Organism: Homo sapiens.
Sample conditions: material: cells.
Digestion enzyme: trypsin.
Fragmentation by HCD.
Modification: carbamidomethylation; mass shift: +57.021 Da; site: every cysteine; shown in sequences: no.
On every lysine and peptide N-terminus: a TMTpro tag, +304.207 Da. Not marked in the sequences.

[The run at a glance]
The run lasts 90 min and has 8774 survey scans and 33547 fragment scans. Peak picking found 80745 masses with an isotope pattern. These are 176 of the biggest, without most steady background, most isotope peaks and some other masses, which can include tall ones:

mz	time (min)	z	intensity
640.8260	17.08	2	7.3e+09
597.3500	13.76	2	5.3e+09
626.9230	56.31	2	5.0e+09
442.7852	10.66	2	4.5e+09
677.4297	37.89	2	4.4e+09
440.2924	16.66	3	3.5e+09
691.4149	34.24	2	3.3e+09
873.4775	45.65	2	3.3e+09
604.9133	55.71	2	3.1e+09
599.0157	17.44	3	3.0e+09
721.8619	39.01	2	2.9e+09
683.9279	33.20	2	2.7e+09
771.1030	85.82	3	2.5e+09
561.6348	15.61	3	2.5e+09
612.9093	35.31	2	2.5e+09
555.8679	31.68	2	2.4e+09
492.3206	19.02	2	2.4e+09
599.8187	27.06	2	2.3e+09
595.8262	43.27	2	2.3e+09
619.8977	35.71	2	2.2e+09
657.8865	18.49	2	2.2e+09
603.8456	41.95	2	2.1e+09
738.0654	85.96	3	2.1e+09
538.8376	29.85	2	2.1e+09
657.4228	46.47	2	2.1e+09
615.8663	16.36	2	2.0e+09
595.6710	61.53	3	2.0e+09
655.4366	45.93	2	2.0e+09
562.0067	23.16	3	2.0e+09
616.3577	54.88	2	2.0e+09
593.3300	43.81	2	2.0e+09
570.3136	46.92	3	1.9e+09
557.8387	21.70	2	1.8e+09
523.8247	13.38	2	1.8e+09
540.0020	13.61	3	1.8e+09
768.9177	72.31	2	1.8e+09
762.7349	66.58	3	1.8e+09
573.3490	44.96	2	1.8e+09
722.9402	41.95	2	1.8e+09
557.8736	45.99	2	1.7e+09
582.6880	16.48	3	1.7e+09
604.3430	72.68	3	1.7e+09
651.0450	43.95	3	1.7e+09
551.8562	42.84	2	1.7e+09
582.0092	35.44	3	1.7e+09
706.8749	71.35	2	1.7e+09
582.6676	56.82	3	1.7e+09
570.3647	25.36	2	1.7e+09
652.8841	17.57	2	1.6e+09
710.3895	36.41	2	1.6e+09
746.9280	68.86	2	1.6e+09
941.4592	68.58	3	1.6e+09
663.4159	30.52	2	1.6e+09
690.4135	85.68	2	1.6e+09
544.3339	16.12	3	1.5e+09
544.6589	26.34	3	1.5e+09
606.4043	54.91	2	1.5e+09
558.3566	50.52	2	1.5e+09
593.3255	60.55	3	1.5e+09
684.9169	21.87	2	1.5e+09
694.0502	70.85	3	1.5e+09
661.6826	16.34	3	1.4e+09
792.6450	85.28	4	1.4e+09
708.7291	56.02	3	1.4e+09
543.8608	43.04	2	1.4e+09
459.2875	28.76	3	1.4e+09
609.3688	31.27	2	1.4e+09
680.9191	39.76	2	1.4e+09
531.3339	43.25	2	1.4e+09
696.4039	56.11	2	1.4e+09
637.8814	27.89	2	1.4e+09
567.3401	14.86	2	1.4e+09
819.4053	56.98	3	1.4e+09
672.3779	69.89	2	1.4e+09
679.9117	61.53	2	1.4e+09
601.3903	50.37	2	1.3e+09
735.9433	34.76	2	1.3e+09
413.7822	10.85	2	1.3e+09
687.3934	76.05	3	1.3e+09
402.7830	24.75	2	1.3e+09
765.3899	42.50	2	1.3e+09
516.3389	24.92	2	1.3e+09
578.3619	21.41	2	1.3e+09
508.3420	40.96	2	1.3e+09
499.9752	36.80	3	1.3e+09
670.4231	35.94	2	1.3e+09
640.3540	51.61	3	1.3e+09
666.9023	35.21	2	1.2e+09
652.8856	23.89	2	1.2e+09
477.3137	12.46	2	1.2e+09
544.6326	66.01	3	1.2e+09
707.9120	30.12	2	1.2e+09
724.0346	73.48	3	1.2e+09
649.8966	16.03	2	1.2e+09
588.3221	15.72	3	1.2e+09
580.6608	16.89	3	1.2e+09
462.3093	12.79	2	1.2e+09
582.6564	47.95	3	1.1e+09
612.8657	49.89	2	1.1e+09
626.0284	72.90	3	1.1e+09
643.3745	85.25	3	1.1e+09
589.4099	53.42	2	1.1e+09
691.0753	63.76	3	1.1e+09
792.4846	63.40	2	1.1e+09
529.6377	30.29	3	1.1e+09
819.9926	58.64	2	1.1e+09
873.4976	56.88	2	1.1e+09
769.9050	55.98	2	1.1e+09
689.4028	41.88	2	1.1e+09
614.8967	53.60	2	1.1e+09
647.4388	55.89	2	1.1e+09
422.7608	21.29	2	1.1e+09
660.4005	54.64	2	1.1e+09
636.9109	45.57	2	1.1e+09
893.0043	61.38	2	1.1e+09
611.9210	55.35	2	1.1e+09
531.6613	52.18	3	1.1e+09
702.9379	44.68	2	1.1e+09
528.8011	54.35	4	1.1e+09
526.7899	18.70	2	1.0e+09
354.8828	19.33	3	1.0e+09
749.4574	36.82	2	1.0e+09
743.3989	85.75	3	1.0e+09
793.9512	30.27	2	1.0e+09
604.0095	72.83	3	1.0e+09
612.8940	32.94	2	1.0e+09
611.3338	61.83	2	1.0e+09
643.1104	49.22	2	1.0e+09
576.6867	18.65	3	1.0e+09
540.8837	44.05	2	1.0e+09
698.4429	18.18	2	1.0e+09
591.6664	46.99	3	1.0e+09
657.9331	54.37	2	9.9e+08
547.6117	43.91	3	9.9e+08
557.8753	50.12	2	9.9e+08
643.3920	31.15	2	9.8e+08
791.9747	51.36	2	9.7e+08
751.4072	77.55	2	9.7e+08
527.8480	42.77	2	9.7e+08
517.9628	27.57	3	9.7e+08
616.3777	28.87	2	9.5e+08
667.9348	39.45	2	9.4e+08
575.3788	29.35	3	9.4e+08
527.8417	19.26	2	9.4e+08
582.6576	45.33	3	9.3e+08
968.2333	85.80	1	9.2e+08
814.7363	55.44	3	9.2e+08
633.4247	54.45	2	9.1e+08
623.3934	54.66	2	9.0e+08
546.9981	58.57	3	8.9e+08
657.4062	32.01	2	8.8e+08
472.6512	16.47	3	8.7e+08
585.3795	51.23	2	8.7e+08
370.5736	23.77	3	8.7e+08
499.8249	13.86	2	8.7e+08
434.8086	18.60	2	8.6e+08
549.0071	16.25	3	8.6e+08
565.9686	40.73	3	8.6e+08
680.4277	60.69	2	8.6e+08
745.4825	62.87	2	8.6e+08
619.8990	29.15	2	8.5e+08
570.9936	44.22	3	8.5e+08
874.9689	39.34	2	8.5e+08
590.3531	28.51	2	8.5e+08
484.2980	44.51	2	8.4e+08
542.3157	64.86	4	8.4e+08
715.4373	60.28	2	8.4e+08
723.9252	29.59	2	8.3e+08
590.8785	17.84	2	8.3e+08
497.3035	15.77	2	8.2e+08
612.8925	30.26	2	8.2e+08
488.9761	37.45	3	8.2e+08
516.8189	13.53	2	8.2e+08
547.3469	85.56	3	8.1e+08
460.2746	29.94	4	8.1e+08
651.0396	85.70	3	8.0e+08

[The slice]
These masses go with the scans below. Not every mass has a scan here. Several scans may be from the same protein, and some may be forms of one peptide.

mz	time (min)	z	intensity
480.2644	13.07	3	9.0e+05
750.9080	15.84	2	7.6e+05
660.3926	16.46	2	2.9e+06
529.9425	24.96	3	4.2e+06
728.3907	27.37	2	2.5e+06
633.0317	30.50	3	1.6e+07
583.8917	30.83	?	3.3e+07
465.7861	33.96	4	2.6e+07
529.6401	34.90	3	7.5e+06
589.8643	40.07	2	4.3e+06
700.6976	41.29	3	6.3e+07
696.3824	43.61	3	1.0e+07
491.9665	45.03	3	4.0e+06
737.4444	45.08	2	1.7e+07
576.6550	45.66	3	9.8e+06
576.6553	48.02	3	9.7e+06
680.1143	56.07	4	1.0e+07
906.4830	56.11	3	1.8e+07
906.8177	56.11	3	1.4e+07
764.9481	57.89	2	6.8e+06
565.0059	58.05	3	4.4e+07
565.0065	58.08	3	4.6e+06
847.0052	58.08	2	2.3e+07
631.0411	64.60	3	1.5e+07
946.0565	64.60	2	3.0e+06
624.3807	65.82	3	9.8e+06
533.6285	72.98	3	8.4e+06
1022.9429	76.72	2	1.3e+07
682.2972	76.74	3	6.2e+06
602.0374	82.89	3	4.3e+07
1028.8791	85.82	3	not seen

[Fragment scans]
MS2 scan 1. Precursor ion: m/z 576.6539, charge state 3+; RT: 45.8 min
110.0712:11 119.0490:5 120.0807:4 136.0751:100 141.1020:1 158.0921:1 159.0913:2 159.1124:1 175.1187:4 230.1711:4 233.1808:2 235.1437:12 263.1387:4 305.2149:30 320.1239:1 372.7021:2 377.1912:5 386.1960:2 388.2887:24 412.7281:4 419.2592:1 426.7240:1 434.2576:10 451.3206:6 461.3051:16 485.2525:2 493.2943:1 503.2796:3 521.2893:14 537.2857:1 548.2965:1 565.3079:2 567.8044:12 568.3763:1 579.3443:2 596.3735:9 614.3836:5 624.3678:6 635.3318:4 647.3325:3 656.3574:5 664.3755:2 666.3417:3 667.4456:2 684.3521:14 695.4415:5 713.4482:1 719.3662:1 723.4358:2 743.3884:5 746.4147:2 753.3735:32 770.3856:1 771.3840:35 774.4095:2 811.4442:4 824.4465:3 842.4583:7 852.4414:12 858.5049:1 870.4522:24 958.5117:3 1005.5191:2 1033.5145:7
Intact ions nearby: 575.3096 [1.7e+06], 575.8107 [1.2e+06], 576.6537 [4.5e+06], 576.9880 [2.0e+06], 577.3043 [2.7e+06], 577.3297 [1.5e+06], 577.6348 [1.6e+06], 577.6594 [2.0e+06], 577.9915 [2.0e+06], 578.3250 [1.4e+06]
First choice: unknown

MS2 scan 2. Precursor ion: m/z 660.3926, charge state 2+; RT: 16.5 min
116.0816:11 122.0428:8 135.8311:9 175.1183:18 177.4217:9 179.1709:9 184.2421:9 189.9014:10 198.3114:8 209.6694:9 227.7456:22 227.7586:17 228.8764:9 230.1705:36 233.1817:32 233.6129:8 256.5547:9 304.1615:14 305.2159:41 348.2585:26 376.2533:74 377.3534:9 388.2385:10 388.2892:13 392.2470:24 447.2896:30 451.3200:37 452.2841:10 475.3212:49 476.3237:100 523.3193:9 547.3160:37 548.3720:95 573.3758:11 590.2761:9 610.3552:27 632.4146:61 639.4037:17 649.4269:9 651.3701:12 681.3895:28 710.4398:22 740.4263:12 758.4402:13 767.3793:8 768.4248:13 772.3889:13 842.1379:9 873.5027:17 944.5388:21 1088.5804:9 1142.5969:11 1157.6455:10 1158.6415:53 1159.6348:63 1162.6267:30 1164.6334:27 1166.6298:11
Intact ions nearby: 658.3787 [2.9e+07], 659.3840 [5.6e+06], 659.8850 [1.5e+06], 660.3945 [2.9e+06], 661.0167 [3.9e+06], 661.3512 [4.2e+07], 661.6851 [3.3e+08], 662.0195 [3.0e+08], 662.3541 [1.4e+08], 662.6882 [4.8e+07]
First choice: AAYASTK [99%]
Protein: Perilipin-3 (PLIN3, O60664)
Ion assignments:
305.2159 → intact tag
348.2585 → a1
376.2533 → b1
447.2896 → b2
451.3200 → y1
610.3552 → b3
639.4037 → y3
681.3895 → b4
710.4398 → y4
740.4263 → a5
768.4248 → b5
873.5027 → y5
944.5388 → y6

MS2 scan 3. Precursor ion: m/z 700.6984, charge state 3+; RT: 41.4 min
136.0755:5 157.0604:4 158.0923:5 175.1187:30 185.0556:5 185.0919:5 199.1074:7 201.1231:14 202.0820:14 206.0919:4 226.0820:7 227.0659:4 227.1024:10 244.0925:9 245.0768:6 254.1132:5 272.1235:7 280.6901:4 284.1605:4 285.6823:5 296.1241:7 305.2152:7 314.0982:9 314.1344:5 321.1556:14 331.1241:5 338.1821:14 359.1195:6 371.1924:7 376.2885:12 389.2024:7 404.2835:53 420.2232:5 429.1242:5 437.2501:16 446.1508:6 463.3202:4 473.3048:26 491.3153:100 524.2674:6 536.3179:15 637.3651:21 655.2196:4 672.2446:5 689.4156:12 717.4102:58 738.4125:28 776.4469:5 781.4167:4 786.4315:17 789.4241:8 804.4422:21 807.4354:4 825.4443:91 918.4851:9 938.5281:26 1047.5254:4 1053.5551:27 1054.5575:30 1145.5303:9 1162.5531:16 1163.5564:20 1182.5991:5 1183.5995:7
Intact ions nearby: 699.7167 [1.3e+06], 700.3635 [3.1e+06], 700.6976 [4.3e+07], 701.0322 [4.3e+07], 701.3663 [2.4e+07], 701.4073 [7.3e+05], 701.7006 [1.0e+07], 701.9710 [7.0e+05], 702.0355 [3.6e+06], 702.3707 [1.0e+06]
First choice: VSPESNEDISTTVVYR [99%]
Protein: Isoform 3 of Glutaminase kidney isoform, mitochondrial (GLS, O94925-3)
Ion assignments:
136.0755 → Imm-Y
158.0923 → y1-NH3
175.1187 → y1
185.0919 → internal-SP
199.1074 → internal-PE-CO
201.1231 → internal-IS
202.0820 → internal-SN
226.0820 → internal-NE-H2O
227.0659 → internal-ED-H2O
227.1024 → internal-PE
244.0925 → internal-NE
245.0768 → internal-ED
296.1241 → internal-SPE-H2O
305.2152 → intact tag
314.1344 → internal-SPE
321.1556 → y2-NH3
331.1241 → internal-ESN
338.1821 → y2
359.1195 → internal-NED
376.2885 → a1
389.2024 → internal-STTV
404.2835 → b1
420.2232 → y3-NH3
437.2501 → y3
446.1508 → internal-SNED
463.3202 → a2
473.3048 → b2-H2O
491.3153 → b2
536.3179 → y4
637.3651 → y5
672.2446 → internal-PESNED
689.4156 → a4
717.4102 → b4
738.4125 → y6
776.4469 → a5
786.4315 → b5-H2O
804.4422 → b5
807.4354 → y7-H2O
825.4443 → y7
918.4851 → b6
938.5281 → y8
1047.5254 → b7
1053.5551 → y9
1054.5575 → y9 isotope
1145.5303 → b8-NH3
1162.5531 → b8
1163.5564 → b8 isotope
1182.5991 → y10
1183.5995 → y10 isotope

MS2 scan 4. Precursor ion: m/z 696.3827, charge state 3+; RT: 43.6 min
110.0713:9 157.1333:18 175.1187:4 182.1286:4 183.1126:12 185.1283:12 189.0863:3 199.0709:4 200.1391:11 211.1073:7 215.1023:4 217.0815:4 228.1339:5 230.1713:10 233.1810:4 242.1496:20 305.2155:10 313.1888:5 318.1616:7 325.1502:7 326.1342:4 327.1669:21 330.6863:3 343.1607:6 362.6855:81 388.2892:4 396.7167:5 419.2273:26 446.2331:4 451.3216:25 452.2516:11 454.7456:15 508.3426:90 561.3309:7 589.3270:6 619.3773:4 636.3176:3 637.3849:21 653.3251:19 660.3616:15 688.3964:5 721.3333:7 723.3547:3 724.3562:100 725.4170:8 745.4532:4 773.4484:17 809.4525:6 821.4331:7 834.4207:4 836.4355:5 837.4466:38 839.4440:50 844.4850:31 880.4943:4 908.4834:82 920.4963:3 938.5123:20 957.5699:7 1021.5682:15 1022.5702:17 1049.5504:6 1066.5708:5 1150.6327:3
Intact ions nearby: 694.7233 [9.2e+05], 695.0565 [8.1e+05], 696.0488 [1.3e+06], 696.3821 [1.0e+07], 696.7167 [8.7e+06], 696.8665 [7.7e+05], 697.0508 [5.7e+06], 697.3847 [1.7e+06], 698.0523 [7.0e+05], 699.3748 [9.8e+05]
First choice: M[Oxidation]SNALAIQVDSEGK [99%]
Protein: SNW domain-containing protein 1 (SNW1, Q13573)
Ion assignments:
157.1333 → internal-AL-CO
185.1283 → internal-AL
189.0863 → internal-SE-CO
199.0709 → internal-SE-H2O
200.1391 → internal-QV-CO
215.1023 → internal-VD
217.0815 → internal-SE
228.1339 → internal-QV
242.1496 → internal-IQ
305.2155 → intact tag
313.1888 → internal-AIQ
343.1607 → internal-QVD
451.3216 → y1
452.2516 → b1
508.3426 → y2
589.3270 → b3-CH4SO
619.3773 → y3-H2O
637.3849 → y3
653.3251 → b3
660.3616 → b4-CH4SO
724.3562 → b4
773.4484 → b5-CH4SO
809.4525 → a5
821.4331 → y5-H2O
837.4466 → b5
839.4440 → y5
844.4850 → b6-CH4SO
880.4943 → a6
908.4834 → b6
920.4963 → y6-H2O
938.5123 → y6
957.5699 → b7-CH4SO
1021.5682 → b7
1022.5702 → b7 isotope
1049.5504 → y7-NH3
1066.5708 → y7

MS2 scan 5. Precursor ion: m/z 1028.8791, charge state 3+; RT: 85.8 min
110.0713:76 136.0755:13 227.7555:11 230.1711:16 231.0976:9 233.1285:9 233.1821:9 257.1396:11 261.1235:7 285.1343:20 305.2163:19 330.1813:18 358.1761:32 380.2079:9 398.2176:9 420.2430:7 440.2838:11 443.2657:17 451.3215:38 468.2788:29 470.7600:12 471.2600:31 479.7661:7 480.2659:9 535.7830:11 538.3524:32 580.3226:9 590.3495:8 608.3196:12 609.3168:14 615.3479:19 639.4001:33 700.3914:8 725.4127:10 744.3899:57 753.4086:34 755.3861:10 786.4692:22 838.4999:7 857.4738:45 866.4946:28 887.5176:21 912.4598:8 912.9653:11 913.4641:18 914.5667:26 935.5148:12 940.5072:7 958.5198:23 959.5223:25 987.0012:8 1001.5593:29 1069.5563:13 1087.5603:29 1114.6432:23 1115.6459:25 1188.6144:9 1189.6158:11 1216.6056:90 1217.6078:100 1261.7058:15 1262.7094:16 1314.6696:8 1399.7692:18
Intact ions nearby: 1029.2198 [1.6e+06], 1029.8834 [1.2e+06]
First choice: YFEITEEPPYIHFLNTFTSK [99%]
Protein: Coronin-1B (CORO1B, Q9BR76)
Ion assignments:
110.0713 → Imm-H
136.0755 → Imm-Y
231.0976 → internal-TE
233.1285 → internal-PY-CO
257.1396 → internal-HF-CO
261.1235 → internal-PY
285.1343 → internal-HF
305.2163 → intact tag
358.1761 → internal-PPY
398.2176 → internal-IHF
440.2838 → a1
451.3215 → y1
468.2788 → b1
471.2600 → internal-PPYI
538.3524 → y2
608.3196 → internal-PPYIH
615.3479 → b2
639.4001 → y3
744.3899 → b3
755.3861 → internal-PPYIHF
786.4692 → y4
857.4738 → b4
887.5176 → y5
912.4598 → b12^2+
912.9653 → b12^2+ isotope
913.4641 → b12^2+ 2nd isotope
940.5072 → b5-H2O
958.5198 → b5
959.5223 → b5 isotope
1001.5593 → y6
1069.5563 → b6-H2O
1087.5603 → b6
1114.6432 → y7
1115.6459 → y7 isotope
1188.6144 → a7
1189.6158 → a7 isotope
1216.6056 → b7
1217.6078 → b7 isotope
1261.7058 → y8
1262.7094 → y8 isotope

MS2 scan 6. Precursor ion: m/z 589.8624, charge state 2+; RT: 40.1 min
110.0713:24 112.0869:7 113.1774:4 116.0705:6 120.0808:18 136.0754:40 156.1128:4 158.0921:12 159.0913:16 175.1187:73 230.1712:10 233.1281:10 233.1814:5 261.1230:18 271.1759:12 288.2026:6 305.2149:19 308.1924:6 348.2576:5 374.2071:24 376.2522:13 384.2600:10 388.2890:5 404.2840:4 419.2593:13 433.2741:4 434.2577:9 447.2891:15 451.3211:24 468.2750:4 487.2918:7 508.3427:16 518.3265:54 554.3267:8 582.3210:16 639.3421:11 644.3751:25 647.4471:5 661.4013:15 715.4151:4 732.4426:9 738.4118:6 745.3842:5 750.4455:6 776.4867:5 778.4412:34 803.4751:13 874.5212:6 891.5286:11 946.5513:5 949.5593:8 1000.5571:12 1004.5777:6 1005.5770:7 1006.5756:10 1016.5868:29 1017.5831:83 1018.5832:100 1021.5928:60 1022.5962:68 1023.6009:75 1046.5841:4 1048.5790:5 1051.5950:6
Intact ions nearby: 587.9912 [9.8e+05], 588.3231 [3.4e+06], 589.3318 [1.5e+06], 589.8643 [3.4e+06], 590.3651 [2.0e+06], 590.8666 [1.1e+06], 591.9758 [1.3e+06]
First choice: AAAPYLLR [99%]
Protein: Transmembrane protein 102 (TMEM102, Q8N9M5)
Ion assignments:
112.0869 → Imm-R-NH3
136.0754 → Imm-Y
158.0921 → y1-NH3
175.1187 → y1
271.1759 → y2-NH3
288.2026 → y2
305.2149 → intact tag
348.2576 → a1
374.2071 → internal-PYL
376.2522 → b1
384.2600 → y3-NH3
447.2891 → b2
487.2918 → internal-PYLL
518.3265 → b3
644.3751 → y5-NH3
661.4013 → y5
715.4151 → y6-NH3
732.4426 → y6
750.4455 → a5
778.4412 → b5
803.4751 → y7
891.5286 → b6

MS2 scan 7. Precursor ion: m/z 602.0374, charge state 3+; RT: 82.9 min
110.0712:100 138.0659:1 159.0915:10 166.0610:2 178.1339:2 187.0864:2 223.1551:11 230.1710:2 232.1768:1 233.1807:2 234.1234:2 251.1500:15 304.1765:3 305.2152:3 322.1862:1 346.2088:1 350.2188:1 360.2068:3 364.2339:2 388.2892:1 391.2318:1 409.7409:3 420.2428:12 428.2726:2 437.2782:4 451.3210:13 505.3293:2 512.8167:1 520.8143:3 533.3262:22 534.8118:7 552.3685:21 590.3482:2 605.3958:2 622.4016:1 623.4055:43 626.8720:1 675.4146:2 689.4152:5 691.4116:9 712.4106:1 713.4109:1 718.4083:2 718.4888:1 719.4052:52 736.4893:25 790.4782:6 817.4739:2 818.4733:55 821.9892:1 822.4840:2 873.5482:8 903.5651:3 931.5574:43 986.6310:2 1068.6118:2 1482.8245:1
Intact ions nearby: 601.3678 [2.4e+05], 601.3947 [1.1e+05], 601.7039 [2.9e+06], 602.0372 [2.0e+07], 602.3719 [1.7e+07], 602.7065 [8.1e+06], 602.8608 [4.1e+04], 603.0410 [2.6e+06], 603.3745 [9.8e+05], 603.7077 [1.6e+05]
First choice: DLWVLHLATK [99%]
Protein: Kelch domain-containing protein 4 (KLHDC4, Q8TBB5)
Ion assignments:
110.0712 → Imm-H
159.0915 → Imm-W
223.1551 → internal-LH-CO
251.1500 → internal-LH
305.2152 → intact tag
322.1862 → internal-HLA
350.2188 → internal-VLH
364.2339 → internal-LHL
420.2428 → b1
428.2726 → y5-H2O^2+
437.2782 → y5^2+
451.3210 → y1
505.3293 → a2
533.3262 → b2
534.8118 → b6^2+
552.3685 → y2
605.3958 → y3-H2O
623.4055 → y3
626.8720 → b8^2+
691.4116 → a3
719.4052 → b3
736.4893 → y4
790.4782 → a4
818.4733 → b4
873.5482 → y5
903.5651 → a5
931.5574 → b5
986.6310 → y6
1068.6118 → b6

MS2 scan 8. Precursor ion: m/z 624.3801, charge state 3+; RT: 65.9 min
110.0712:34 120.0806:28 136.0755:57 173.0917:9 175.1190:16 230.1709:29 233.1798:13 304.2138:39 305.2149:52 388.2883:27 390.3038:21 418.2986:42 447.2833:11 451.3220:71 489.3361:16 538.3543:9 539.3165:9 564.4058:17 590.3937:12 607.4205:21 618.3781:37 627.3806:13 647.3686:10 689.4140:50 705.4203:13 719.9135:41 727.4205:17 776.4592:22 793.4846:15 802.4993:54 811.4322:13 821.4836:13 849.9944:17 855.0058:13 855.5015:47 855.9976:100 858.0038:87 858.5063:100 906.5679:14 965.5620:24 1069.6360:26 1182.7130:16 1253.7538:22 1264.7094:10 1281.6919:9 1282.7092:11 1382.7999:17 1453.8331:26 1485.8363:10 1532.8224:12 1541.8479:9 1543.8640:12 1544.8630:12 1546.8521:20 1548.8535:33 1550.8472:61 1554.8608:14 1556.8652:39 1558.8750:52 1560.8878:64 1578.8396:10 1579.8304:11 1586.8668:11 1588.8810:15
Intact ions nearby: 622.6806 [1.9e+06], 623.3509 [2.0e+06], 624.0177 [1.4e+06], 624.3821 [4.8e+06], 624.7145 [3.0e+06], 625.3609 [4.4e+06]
First choice: LAEALYIADRK [99%]
Protein: SNW domain-containing protein 1 (SNW1, Q13573)
Ion assignments:
136.0755 → Imm-Y
304.2138 → y2^2+
305.2149 → intact tag
390.3038 → a1
418.2986 → b1
451.3220 → y1
489.3361 → b2
607.4205 → y2
618.3781 → b3
627.3806 → y8^2+
689.4140 → b4
705.4203 → y3-NH3
727.4205 → y10^2+
776.4592 → y4-NH3
793.4846 → y4
802.4993 → b5
906.5679 → y5
965.5620 → b6
1069.6360 → y6
1182.7130 → y7
1253.7538 → y8
1264.7094 → b9
1382.7999 → y9
1453.8331 → y10

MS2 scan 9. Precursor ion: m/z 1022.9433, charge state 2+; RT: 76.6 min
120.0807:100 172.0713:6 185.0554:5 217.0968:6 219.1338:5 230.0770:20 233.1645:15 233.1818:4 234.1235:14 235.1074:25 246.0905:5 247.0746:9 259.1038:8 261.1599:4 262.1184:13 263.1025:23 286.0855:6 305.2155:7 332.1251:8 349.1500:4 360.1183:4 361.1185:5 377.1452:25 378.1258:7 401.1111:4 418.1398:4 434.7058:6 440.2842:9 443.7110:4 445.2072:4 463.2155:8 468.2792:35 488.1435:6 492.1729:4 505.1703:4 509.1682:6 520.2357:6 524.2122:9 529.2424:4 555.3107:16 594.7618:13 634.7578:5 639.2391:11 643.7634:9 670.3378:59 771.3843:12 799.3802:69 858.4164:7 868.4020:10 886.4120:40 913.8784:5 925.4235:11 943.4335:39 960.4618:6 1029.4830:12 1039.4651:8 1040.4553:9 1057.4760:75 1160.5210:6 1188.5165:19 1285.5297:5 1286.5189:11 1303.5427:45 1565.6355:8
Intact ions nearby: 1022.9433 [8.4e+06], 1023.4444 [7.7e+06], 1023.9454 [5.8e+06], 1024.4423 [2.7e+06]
First choice: YSDESGNMDFDNFIS [99%]
Protein: Calpain small subunit 1 (CAPNS1, P04632)
Ion assignments:
120.0807 → Imm-F
172.0713 → internal-GN
219.1338 → y2
230.0770 → internal-DN
233.1645 → internal-FI-CO
234.1235 → internal-NF-CO
235.1074 → internal-DF-CO
246.0905 → internal-NM
247.0746 → internal-MD
259.1038 → internal-SGN
261.1599 → internal-FI
262.1184 → internal-NF
263.1025 → internal-DF
305.2155 → intact tag
361.1185 → internal-NMD
377.1452 → internal-FDN
418.1398 → internal-GNMD
440.2842 → a1
463.2155 → y4-NH3
468.2792 → b1
492.1729 → internal-DFDN
509.1682 → internal-MDFD
524.2122 → internal-FDNF
555.3107 → b2
670.3378 → b3
771.3843 → a4
799.3802 → b4
858.4164 → a5
868.4020 → b5-H2O
886.4120 → b5
925.4235 → b6-H2O
943.4335 → b6
1029.4830 → a7
1039.4651 → b7-H2O
1040.4553 → b7-NH3
1057.4760 → b7
1160.5210 → a8
1188.5165 → b8
1285.5297 → b9-H2O
1286.5189 → b9-NH3
1303.5427 → b9
1565.6355 → b11

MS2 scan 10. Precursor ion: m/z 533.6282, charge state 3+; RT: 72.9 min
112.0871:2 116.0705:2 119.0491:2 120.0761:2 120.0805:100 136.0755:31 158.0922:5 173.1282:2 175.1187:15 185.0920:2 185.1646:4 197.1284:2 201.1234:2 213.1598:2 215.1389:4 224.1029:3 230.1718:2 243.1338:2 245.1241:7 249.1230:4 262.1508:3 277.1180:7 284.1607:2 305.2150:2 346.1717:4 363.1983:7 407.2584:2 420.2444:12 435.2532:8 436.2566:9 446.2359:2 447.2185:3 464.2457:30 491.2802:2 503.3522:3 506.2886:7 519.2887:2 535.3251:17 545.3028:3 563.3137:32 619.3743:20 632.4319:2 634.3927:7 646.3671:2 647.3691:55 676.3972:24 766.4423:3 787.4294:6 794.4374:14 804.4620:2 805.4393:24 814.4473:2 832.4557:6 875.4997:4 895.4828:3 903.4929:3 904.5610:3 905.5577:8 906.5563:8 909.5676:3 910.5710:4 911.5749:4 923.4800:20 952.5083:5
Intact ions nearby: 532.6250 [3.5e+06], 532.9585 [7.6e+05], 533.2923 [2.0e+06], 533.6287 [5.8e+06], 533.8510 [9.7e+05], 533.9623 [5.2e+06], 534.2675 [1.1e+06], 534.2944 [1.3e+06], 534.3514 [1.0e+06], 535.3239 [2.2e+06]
First choice: DNLFEIVTTSR [99%]
Protein: Pleckstrin homology domain-containing family A member 1 (PLEKHA1, Q9HB21)
Ion assignments:
112.0871 → Imm-R-NH3
120.0805 → Imm-F
158.0922 → y1-NH3
173.1282 → internal-VT-CO
175.1187 → y1
185.1646 → internal-IV-CO
201.1234 → internal-VT
213.1598 → internal-IV
215.1389 → internal-EI-CO
243.1338 → internal-EI
245.1241 → y2-NH3
249.1230 → internal-FE-CO
262.1508 → y2
277.1180 → internal-FE
305.2150 → intact tag
346.1717 → y3-NH3
363.1983 → y3
420.2444 → b1
446.2359 → y4-H2O
447.2185 → y4-NH3
464.2457 → y4
506.2886 → a2
545.3028 → y5-H2O
563.3137 → y5
619.3743 → a3
647.3691 → b3
676.3972 → y6
766.4423 → a4
787.4294 → y7-H2O
794.4374 → b4
805.4393 → y7
895.4828 → a5
923.4800 → b5
952.5083 → y8

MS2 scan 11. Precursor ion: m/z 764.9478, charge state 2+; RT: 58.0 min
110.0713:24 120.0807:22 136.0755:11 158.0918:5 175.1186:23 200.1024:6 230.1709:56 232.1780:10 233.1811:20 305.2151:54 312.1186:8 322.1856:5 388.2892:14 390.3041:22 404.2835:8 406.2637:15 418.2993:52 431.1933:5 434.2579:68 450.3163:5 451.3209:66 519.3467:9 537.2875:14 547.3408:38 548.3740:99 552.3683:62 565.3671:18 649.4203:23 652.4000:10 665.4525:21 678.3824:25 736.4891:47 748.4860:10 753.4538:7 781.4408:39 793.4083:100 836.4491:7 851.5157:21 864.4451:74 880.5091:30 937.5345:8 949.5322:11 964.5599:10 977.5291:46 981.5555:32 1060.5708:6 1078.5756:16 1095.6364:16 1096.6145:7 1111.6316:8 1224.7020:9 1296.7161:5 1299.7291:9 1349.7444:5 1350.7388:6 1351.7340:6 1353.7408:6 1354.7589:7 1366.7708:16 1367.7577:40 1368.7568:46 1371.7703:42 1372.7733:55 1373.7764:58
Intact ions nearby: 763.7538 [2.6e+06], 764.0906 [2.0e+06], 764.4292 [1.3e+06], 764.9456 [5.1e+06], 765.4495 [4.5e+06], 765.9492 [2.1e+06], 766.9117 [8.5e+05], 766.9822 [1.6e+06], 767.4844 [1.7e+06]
First choice: ELMDAITK [99%]
Protein: Ubiquitin carboxyl-terminal hydrolase 38 (USP38, Q8NB14)
Ion assignments:
305.2151 → intact tag
406.2637 → a1
431.1933 → internal-LMDA
434.2579 → b1
451.3209 → y1
519.3467 → a2
547.3408 → b2
552.3683 → y2
665.4525 → y3
678.3824 → b3
736.4891 → y4
793.4083 → b4
836.4491 → a5
851.5157 → y5
864.4451 → b5
949.5322 → a6
977.5291 → b6
1060.5708 → b7-H2O
1078.5756 → b7
1095.6364 → y7
Further peaks fit a co-eluting peptide: IFSEVTPK, 2+, precursor 764.96. Ions: y2 548.3740, b2 565.3671, y3 649.4203, b3 652.4000, y4 748.4860, b4 781.4408, b5 880.5091, y6 964.5599, b6 981.5555, y7 1111.6316

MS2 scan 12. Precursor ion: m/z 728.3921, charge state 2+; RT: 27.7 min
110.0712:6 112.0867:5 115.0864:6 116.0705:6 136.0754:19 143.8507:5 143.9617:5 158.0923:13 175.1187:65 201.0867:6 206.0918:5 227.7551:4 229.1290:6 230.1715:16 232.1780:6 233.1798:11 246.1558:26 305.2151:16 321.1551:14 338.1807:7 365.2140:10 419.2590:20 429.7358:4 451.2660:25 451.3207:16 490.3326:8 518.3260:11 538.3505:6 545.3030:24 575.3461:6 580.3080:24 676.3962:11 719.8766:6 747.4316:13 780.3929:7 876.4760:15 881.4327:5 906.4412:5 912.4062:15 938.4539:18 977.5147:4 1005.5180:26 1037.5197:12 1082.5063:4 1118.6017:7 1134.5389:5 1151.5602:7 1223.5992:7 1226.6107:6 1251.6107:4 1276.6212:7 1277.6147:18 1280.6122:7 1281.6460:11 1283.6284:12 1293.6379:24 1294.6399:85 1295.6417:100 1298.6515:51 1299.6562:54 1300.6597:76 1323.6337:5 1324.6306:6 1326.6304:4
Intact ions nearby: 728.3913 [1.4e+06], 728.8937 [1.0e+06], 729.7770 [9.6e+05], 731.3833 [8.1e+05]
First choice: NVGTAEELYR [99%]
Protein: Coronin-1B (CORO1B, Q9BR76)
Ion assignments:
112.0867 → Imm-R-NH3
136.0754 → Imm-Y
158.0923 → y1-NH3
175.1187 → y1
305.2151 → intact tag
321.1551 → y2-NH3
338.1807 → y2
419.2590 → b1
451.2660 → y3
490.3326 → a2
518.3260 → b2
575.3461 → b3
580.3080 → y4
676.3962 → b4
719.8766 → p-NH3^2+
747.4316 → b5
780.3929 → y6
876.4760 → b6
881.4327 → y7
938.4539 → y8
1005.5180 → b7
1037.5197 → y9
1118.6017 → b8
1281.6460 → b9

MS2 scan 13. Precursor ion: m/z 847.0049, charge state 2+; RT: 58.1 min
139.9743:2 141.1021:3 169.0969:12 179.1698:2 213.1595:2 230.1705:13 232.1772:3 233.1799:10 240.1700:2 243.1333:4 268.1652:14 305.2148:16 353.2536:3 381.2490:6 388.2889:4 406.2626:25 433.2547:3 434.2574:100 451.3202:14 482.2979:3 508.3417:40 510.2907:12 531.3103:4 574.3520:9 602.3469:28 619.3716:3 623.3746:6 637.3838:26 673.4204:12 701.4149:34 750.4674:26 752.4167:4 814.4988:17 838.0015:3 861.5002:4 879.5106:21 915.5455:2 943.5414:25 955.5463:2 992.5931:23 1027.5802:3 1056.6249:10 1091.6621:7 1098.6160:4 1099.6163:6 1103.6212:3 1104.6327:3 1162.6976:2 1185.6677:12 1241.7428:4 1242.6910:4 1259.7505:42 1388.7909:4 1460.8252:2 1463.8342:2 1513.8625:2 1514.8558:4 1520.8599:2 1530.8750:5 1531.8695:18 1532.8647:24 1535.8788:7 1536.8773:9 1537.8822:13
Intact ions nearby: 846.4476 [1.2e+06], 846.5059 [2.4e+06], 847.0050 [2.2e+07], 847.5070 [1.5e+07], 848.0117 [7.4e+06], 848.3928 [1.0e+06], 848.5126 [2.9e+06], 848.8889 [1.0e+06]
First choice: EPAVLELEGK [99%]
Protein: Adenylyl cyclase-associated protein 1 (CAP1, Q01518)
Ion assignments:
141.1021 → internal-PA-CO
169.0969 → internal-PA
213.1595 → internal-VL
243.1333 → internal-LE
268.1652 → internal-PAV
305.2148 → intact tag
381.2490 → internal-PAVL
406.2626 → a1
434.2574 → b1
451.3202 → y1
508.3417 → y2
510.2907 → internal-PAVLE
531.3103 → b2
574.3520 → a3
602.3469 → b3
619.3716 → y3-H2O
623.3746 → internal-PAVLEL
637.3838 → y3
673.4204 → a4
701.4149 → b4
750.4674 → y4
814.4988 → b5
838.0015 → p-H2O^2+
861.5002 → y5-H2O
879.5106 → y5
915.5455 → a6
943.5414 → b6
992.5931 → y6
1056.6249 → b7
1091.6621 → y7
1162.6976 → y8
1185.6677 → b8
1241.7428 → y9-H2O
1242.6910 → b9
1259.7505 → y9

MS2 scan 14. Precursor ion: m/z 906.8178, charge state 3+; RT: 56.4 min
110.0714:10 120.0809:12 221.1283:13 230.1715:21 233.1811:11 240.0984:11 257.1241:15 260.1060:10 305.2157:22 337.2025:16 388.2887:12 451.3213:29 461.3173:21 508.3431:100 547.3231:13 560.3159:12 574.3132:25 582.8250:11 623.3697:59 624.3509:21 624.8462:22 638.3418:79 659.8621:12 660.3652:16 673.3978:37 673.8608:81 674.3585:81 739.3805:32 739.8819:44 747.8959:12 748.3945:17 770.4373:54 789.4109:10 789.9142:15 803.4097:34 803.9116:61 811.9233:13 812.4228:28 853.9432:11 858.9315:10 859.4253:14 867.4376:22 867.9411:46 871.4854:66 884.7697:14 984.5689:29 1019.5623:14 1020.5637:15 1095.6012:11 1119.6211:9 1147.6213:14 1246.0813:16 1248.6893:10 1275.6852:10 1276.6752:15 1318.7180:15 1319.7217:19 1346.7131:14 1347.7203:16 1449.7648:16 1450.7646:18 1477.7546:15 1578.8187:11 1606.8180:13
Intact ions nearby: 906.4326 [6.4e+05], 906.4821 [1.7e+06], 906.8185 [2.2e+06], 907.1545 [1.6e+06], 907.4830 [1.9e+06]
First choice: RPDFAQQQAMQQLTFDGK selected as M+1 [90%]
Protein: pre-mRNA 3' end processing protein WDR33 (WDR33, Q9C0J8)
Ion assignments:
120.0809 → Imm-F
257.1241 → internal-QQ
260.1060 → internal-MQ
305.2157 → intact tag
337.2025 → b3^2+
451.3213 → y1
461.3173 → b1
508.3431 → y2
574.3132 → b7^2+
623.3697 → y3
638.3418 → b8^2+
673.3978 → b3
673.8608 → b9^2+
674.3585 → b9^2+ isotope
739.3805 → b10^2+
739.8819 → b10^2+ isotope
770.4373 → y4
803.4097 → b11^2+
803.9116 → b11^2+ isotope
858.9315 → b12-NH3^2+
867.4376 → b12^2+
867.9411 → b12^2+ isotope
871.4854 → y5
984.5689 → y6
1019.5623 → b6
1020.5637 → b6 isotope
1095.6012 → y7-NH3
1119.6211 → a7
1147.6213 → b7
1275.6852 → b8
1318.7180 → a9
1319.7217 → a9 isotope
1346.7131 → b9
1347.7203 → b9 isotope
1449.7648 → a10
1450.7646 → a10 isotope
1477.7546 → b10

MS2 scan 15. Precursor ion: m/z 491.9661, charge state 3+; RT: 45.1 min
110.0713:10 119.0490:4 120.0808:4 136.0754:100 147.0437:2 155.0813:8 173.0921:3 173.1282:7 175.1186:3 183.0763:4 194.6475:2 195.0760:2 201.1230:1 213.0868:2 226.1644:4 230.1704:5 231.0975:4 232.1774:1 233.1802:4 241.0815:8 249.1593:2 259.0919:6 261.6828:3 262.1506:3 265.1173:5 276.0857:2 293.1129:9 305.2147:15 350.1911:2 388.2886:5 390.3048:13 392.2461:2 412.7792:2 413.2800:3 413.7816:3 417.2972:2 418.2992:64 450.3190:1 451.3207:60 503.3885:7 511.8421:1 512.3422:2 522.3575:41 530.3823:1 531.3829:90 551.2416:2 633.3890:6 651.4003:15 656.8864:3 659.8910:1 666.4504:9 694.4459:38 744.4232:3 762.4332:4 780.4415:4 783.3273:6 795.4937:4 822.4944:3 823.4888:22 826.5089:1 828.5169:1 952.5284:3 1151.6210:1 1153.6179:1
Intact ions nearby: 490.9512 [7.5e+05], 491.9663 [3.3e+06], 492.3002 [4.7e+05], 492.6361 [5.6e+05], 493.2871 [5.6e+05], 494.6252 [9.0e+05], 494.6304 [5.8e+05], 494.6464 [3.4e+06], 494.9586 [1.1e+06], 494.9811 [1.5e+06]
First choice: LLYEEAK [99%]
Protein: Putative FERM domain-containing protein FRMD8P1 (FRMD8P1, Q9BZ68) (or a close relative)
Ion assignments:
136.0754 → Imm-Y
226.1644 → y1^2+
231.0975 → internal-EE-CO
241.0815 → internal-EE-H2O
259.0919 → internal-EE
261.6828 → y2^2+
265.1173 → internal-YE-CO
293.1129 → internal-YE
305.2147 → intact tag
390.3048 → a1
418.2992 → b1
451.3207 → y1
503.3885 → a2
522.3575 → y2
531.3829 → b2
633.3890 → y3-H2O
651.4003 → y3
666.4504 → a3
694.4459 → b3
762.4332 → y4-H2O
780.4415 → y4
795.4937 → a4
823.4888 → b4
952.5284 → b5

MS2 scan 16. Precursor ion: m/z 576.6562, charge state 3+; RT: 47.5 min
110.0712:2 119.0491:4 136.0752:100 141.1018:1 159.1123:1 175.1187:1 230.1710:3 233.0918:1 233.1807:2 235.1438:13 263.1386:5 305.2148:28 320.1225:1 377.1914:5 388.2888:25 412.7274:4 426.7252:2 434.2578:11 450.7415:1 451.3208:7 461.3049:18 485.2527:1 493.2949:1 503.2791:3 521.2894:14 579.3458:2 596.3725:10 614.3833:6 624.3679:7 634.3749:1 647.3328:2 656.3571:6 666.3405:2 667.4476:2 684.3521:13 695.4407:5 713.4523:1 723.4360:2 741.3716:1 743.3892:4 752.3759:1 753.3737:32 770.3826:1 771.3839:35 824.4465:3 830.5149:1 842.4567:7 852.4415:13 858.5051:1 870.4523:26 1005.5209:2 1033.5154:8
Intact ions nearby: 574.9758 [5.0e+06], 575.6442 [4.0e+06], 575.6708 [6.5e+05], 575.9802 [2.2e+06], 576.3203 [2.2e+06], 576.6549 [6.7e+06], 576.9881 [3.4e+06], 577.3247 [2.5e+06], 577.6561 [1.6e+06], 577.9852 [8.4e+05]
First choice: unknown

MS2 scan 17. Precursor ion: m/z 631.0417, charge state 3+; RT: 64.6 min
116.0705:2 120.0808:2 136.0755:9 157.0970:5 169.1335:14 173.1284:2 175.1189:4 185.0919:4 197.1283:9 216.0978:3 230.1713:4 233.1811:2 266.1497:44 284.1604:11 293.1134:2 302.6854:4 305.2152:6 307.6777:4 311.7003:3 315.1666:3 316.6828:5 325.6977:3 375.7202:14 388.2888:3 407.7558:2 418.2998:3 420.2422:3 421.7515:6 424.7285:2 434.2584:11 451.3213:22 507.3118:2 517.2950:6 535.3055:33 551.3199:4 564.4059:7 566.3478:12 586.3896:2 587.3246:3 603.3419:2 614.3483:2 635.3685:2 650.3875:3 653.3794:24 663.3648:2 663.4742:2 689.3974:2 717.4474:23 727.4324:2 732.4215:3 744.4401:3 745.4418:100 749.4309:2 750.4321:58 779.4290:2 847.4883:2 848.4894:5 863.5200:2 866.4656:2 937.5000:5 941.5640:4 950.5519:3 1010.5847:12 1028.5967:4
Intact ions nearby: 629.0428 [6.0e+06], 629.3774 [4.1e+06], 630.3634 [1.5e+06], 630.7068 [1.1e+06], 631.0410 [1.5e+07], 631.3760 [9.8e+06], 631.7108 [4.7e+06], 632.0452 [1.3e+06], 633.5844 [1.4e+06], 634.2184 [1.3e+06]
First choice: ETPLPVSLPSDK [99%]
Protein: Protein TASOR 2 (TASOR2, Q5VWN6)
Ion assignments:
157.0970 → internal-PS-CO
169.1335 → internal-PV-CO
185.0919 → internal-PS
197.1283 → internal-PV
266.1497 → internal-PVS-H2O
284.1604 → internal-PVS
305.2152 → intact tag
375.7202 → y4^2+
434.2584 → b1
451.3213 → y1
507.3118 → a2
517.2950 → b2-H2O
535.3055 → b2
566.3478 → y2
614.3483 → b3-H2O
635.3685 → y3-H2O
653.3794 → y3
717.4474 → a4
727.4324 → b4-H2O
732.4215 → y4-H2O
745.4418 → b4
750.4321 → y4
863.5200 → y5
941.5640 → b6
950.5519 → y6
1010.5847 → b7-H2O
1028.5967 → b7

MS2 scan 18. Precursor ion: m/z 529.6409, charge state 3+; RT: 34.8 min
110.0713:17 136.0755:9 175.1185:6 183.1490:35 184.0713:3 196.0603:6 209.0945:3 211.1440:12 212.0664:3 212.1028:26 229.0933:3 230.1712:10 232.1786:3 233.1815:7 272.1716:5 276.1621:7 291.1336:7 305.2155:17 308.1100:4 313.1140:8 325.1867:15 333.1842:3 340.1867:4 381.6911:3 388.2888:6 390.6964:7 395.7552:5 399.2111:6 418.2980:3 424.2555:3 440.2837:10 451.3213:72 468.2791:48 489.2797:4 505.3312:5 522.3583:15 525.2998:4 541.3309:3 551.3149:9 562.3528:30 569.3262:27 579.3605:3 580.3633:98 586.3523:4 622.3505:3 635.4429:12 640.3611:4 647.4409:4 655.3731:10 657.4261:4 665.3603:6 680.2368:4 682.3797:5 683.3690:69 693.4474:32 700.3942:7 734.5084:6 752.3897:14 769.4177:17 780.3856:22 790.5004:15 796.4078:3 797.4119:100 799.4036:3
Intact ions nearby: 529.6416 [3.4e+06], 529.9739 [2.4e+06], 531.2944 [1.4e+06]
First choice: YTNNPLEK [99%]
Protein: Protein TASOR 2 (TASOR2, Q5VWN6)
Ion assignments:
136.0755 → Imm-Y
183.1490 → internal-PL-CO
211.1440 → internal-PL
212.1028 → internal-NP
229.0933 → internal-NN
305.2155 → intact tag
325.1867 → internal-NPL
340.1867 → internal-PLE
395.7552 → y4^2+
440.2837 → a1
451.3213 → y1
468.2791 → b1
541.3309 → a2
551.3149 → b2-H2O
562.3528 → y2-H2O
569.3262 → b2
580.3633 → y2
655.3731 → a3
665.3603 → b3-H2O
683.3690 → b3
693.4474 → y3
769.4177 → a4
780.3856 → b4-NH3
790.5004 → y4
797.4119 → b4

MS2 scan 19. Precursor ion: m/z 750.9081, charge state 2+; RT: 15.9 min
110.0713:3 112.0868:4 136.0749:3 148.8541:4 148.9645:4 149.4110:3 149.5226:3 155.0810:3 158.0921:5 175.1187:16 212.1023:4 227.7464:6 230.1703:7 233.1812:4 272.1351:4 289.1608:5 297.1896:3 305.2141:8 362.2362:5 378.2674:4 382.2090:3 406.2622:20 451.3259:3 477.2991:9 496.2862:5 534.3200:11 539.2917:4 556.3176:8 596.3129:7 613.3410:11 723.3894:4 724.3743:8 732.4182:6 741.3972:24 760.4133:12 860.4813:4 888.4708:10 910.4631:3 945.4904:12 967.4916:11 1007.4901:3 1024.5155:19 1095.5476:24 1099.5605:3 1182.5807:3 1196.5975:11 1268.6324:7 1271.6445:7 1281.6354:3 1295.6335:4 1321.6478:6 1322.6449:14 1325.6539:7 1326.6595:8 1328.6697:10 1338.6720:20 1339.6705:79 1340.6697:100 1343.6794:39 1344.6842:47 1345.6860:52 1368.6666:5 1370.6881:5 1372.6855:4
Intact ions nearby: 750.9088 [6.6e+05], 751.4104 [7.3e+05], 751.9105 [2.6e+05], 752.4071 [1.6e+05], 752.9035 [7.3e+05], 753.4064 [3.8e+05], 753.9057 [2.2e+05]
First choice: TAGPEQGPGLGGR [99%]
Protein: Nucleolar MIF4G domain-containing protein 1 (NOM1, Q5C9Z4)
Ion assignments:
112.0868 → Imm-R-NH3
158.0921 → y1-NH3
175.1187 → y1
212.1023 → internal-GPG
272.1351 → y3-NH3
289.1608 → y3
305.2141 → intact tag
378.2674 → a1
382.2090 → internal-PGLGG
406.2622 → b1
477.2991 → b2
534.3200 → b3
539.2917 → y6-NH3
556.3176 → y6
596.3129 → y7-NH3
613.3410 → y7
724.3743 → y8-NH3
732.4182 → a5
741.3972 → y8
760.4133 → b5
860.4813 → a6
888.4708 → b6
945.4904 → b7
967.4916 → y10
1007.4901 → y11-NH3
1024.5155 → y11
1095.5476 → y12
1099.5605 → b9

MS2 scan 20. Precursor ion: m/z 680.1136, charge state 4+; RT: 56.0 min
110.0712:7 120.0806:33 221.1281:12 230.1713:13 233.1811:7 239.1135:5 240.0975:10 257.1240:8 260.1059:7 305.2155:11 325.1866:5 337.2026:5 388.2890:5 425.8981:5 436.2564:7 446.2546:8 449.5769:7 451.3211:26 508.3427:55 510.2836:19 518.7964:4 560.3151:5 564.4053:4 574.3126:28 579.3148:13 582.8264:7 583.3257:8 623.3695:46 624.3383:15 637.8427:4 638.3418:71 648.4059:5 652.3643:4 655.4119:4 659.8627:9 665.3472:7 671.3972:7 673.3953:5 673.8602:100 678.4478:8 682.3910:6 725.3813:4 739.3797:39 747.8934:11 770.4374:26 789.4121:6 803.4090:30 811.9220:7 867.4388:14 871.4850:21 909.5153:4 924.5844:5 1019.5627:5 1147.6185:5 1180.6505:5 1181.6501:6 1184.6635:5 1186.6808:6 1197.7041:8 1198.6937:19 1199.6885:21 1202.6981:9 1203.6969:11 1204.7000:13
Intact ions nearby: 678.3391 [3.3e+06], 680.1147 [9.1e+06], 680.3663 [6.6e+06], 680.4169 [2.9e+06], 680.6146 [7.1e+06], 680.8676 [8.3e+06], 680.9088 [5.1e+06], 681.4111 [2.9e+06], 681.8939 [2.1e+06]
First choice: RPDFAQQQAMQQLTFDGK [99%]
Protein: pre-mRNA 3' end processing protein WDR33 (WDR33, Q9C0J8)
Ion assignments:
120.0806 → Imm-F
257.1240 → internal-QQ
260.1059 → internal-MQ
305.2155 → intact tag
337.2026 → b3^2+
446.2546 → b5^2+
451.3211 → y1
508.3427 → y2
510.2836 → b6^2+
574.3126 → b7^2+
623.3695 → y3
638.3418 → b8^2+
665.3472 → b9-NH3^2+
673.3953 → b3
673.8602 → b9^2+
739.3797 → b10^2+
770.4374 → y4
803.4090 → b11^2+
867.4388 → b12^2+
871.4850 → y5
1019.5627 → b6
1147.6185 → b7

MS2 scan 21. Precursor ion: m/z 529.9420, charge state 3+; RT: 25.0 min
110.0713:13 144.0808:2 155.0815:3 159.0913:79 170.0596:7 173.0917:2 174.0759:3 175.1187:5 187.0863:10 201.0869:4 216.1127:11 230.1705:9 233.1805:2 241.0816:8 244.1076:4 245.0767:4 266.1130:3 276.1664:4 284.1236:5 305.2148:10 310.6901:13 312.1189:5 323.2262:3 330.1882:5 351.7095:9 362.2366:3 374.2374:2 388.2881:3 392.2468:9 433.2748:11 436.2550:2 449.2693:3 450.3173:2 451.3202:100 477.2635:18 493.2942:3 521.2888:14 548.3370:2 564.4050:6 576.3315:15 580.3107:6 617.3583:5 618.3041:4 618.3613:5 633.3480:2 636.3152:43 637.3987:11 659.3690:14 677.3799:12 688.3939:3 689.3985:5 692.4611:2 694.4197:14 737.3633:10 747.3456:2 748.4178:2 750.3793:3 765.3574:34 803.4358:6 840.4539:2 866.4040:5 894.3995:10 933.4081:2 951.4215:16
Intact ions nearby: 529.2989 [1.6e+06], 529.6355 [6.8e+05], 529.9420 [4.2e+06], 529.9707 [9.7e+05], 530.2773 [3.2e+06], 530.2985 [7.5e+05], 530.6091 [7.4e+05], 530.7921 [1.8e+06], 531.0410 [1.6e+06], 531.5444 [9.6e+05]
First choice: SEDEEGWK [99%]
Protein: Gem-associated protein 2 (GEMIN2, O14893)
Ion assignments:
159.0913 → Imm-W
216.1127 → internal-GW-CO
244.1076 → internal-GW
245.0767 → internal-ED
305.2148 → intact tag
310.6901 → y2-NH3^2+
392.2468 → b1
451.3202 → y1
493.2942 → a2
521.2888 → b2
618.3041 → b3-H2O
636.3152 → b3
637.3987 → y2
694.4197 → y3
737.3633 → a4
747.3456 → b4-H2O
765.3574 → b4
866.4040 → a5
894.3995 → b5
933.4081 → b6-H2O
951.4215 → b6

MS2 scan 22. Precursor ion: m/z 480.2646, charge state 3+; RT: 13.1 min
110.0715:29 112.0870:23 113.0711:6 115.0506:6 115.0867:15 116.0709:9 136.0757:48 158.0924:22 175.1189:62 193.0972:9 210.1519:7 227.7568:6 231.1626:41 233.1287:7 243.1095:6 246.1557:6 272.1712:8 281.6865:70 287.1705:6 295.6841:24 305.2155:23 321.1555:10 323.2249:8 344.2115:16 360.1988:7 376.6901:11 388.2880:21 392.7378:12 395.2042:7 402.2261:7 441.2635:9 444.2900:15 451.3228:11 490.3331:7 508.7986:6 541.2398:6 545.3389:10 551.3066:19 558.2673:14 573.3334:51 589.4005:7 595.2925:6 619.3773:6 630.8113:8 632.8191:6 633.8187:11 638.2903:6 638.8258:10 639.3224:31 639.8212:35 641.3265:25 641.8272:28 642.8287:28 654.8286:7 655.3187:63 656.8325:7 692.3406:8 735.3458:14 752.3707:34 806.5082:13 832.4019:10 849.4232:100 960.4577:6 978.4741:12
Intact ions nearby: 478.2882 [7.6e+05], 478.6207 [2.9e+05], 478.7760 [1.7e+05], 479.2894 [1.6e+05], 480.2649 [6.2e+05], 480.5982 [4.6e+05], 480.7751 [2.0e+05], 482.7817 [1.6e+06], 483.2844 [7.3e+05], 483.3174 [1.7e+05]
First choice: REPPPYGYR [99%]
Protein: SNW domain-containing protein 1 (SNW1, Q13573)
Ion assignments:
112.0870 → Imm-R-NH3
136.0757 → Imm-Y
158.0924 → y1-NH3
175.1189 → y1
231.1626 → b1^2+
287.1705 → b2-NH3^2+
295.6841 → b2^2+
305.2155 → intact tag
321.1555 → y2-NH3
344.2115 → b3^2+
376.6901 → y6^2+
392.7378 → b4^2+
395.2042 → y3
441.2635 → b5^2+
541.2398 → y4-NH3
551.3066 → b7^2+
558.2673 → y4
573.3334 → b2-NH3
638.2903 → y5-NH3
655.3187 → y5
735.3458 → y6-NH3
752.3707 → y6
832.4019 → y7-NH3
849.4232 → y7
960.4577 → y8-H2O
978.4741 → y8

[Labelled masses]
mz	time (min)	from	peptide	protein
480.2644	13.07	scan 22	REPPPYGYR	SNW1
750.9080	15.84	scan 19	TAGPEQGPGLGGR	NOM1
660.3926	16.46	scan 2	AAYASTK	PLIN3
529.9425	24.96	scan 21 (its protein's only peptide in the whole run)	SEDEEGWK	GEMIN2 (rests on one peptide)
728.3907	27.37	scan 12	NVGTAEELYR	CORO1B
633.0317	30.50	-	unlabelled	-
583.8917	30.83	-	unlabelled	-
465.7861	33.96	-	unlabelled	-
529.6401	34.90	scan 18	YTNNPLEK	TASOR2
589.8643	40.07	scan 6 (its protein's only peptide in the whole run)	AAAPYLLR	TMEM102 (rests on one peptide)
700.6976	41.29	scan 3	VSPESNEDISTTVVYR	GLS
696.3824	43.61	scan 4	M[Oxidation]SNALAIQVDSEGK	SNW1
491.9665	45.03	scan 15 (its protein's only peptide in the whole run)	LLYEEAK	FRMD8P1 (or a close relative) (rests on one peptide)
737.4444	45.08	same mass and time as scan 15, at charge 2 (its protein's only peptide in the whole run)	LLYEEAK	FRMD8P1 (or a close relative) (rests on one peptide)
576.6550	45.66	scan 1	unlabelled	-
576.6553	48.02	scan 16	unlabelled	-
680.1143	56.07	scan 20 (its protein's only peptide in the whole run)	RPDFAQQQAMQQLTFDGK	WDR33 (rests on one peptide)
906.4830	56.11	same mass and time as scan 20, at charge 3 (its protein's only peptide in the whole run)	RPDFAQQQAMQQLTFDGK	WDR33 (rests on one peptide)
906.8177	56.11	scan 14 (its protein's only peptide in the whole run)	RPDFAQQQAMQQLTFDGK selected as M+1	WDR33 (rests on one peptide)
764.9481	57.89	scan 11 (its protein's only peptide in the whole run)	ELMDAITK	USP38 (rests on one peptide)
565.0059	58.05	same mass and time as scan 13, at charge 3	EPAVLELEGK	CAP1
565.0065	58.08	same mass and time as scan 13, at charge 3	EPAVLELEGK	CAP1
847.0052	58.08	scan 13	EPAVLELEGK	CAP1
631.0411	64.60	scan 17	ETPLPVSLPSDK	TASOR2
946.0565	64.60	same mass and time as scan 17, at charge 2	ETPLPVSLPSDK	TASOR2
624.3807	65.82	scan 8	LAEALYIADRK	SNW1
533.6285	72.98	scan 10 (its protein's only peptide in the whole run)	DNLFEIVTTSR	PLEKHA1 (rests on one peptide)
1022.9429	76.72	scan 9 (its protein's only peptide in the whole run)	YSDESGNMDFDNFIS	CAPNS1 (rests on one peptide)
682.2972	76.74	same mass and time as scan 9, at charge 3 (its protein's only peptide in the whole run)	YSDESGNMDFDNFIS	CAPNS1 (rests on one peptide)
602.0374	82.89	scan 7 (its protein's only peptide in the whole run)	DLWVLHLATK	KLHDC4 (rests on one peptide)
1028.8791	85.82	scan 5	YFEITEEPPYIHFLNTFTSK	CORO1B

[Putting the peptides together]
- Scans 4, 8 and 22: 3 peptides of SNW domain-containing protein 1 (SNW1, Q13573). These scans cover residues 39-47, 82-95 and 287-297 of its 536 residues.
- Scans 5 and 12: 2 peptides of Coronin-1B (CORO1B, Q9BR76). These scans cover residues 161-170 and 294-313 of its 489 residues.
- Scans 17 and 18: 2 peptides of Protein TASOR 2 (TASOR2, Q5VWN6). These scans cover residues 761-768 and 1144-1155 of its 2430 residues.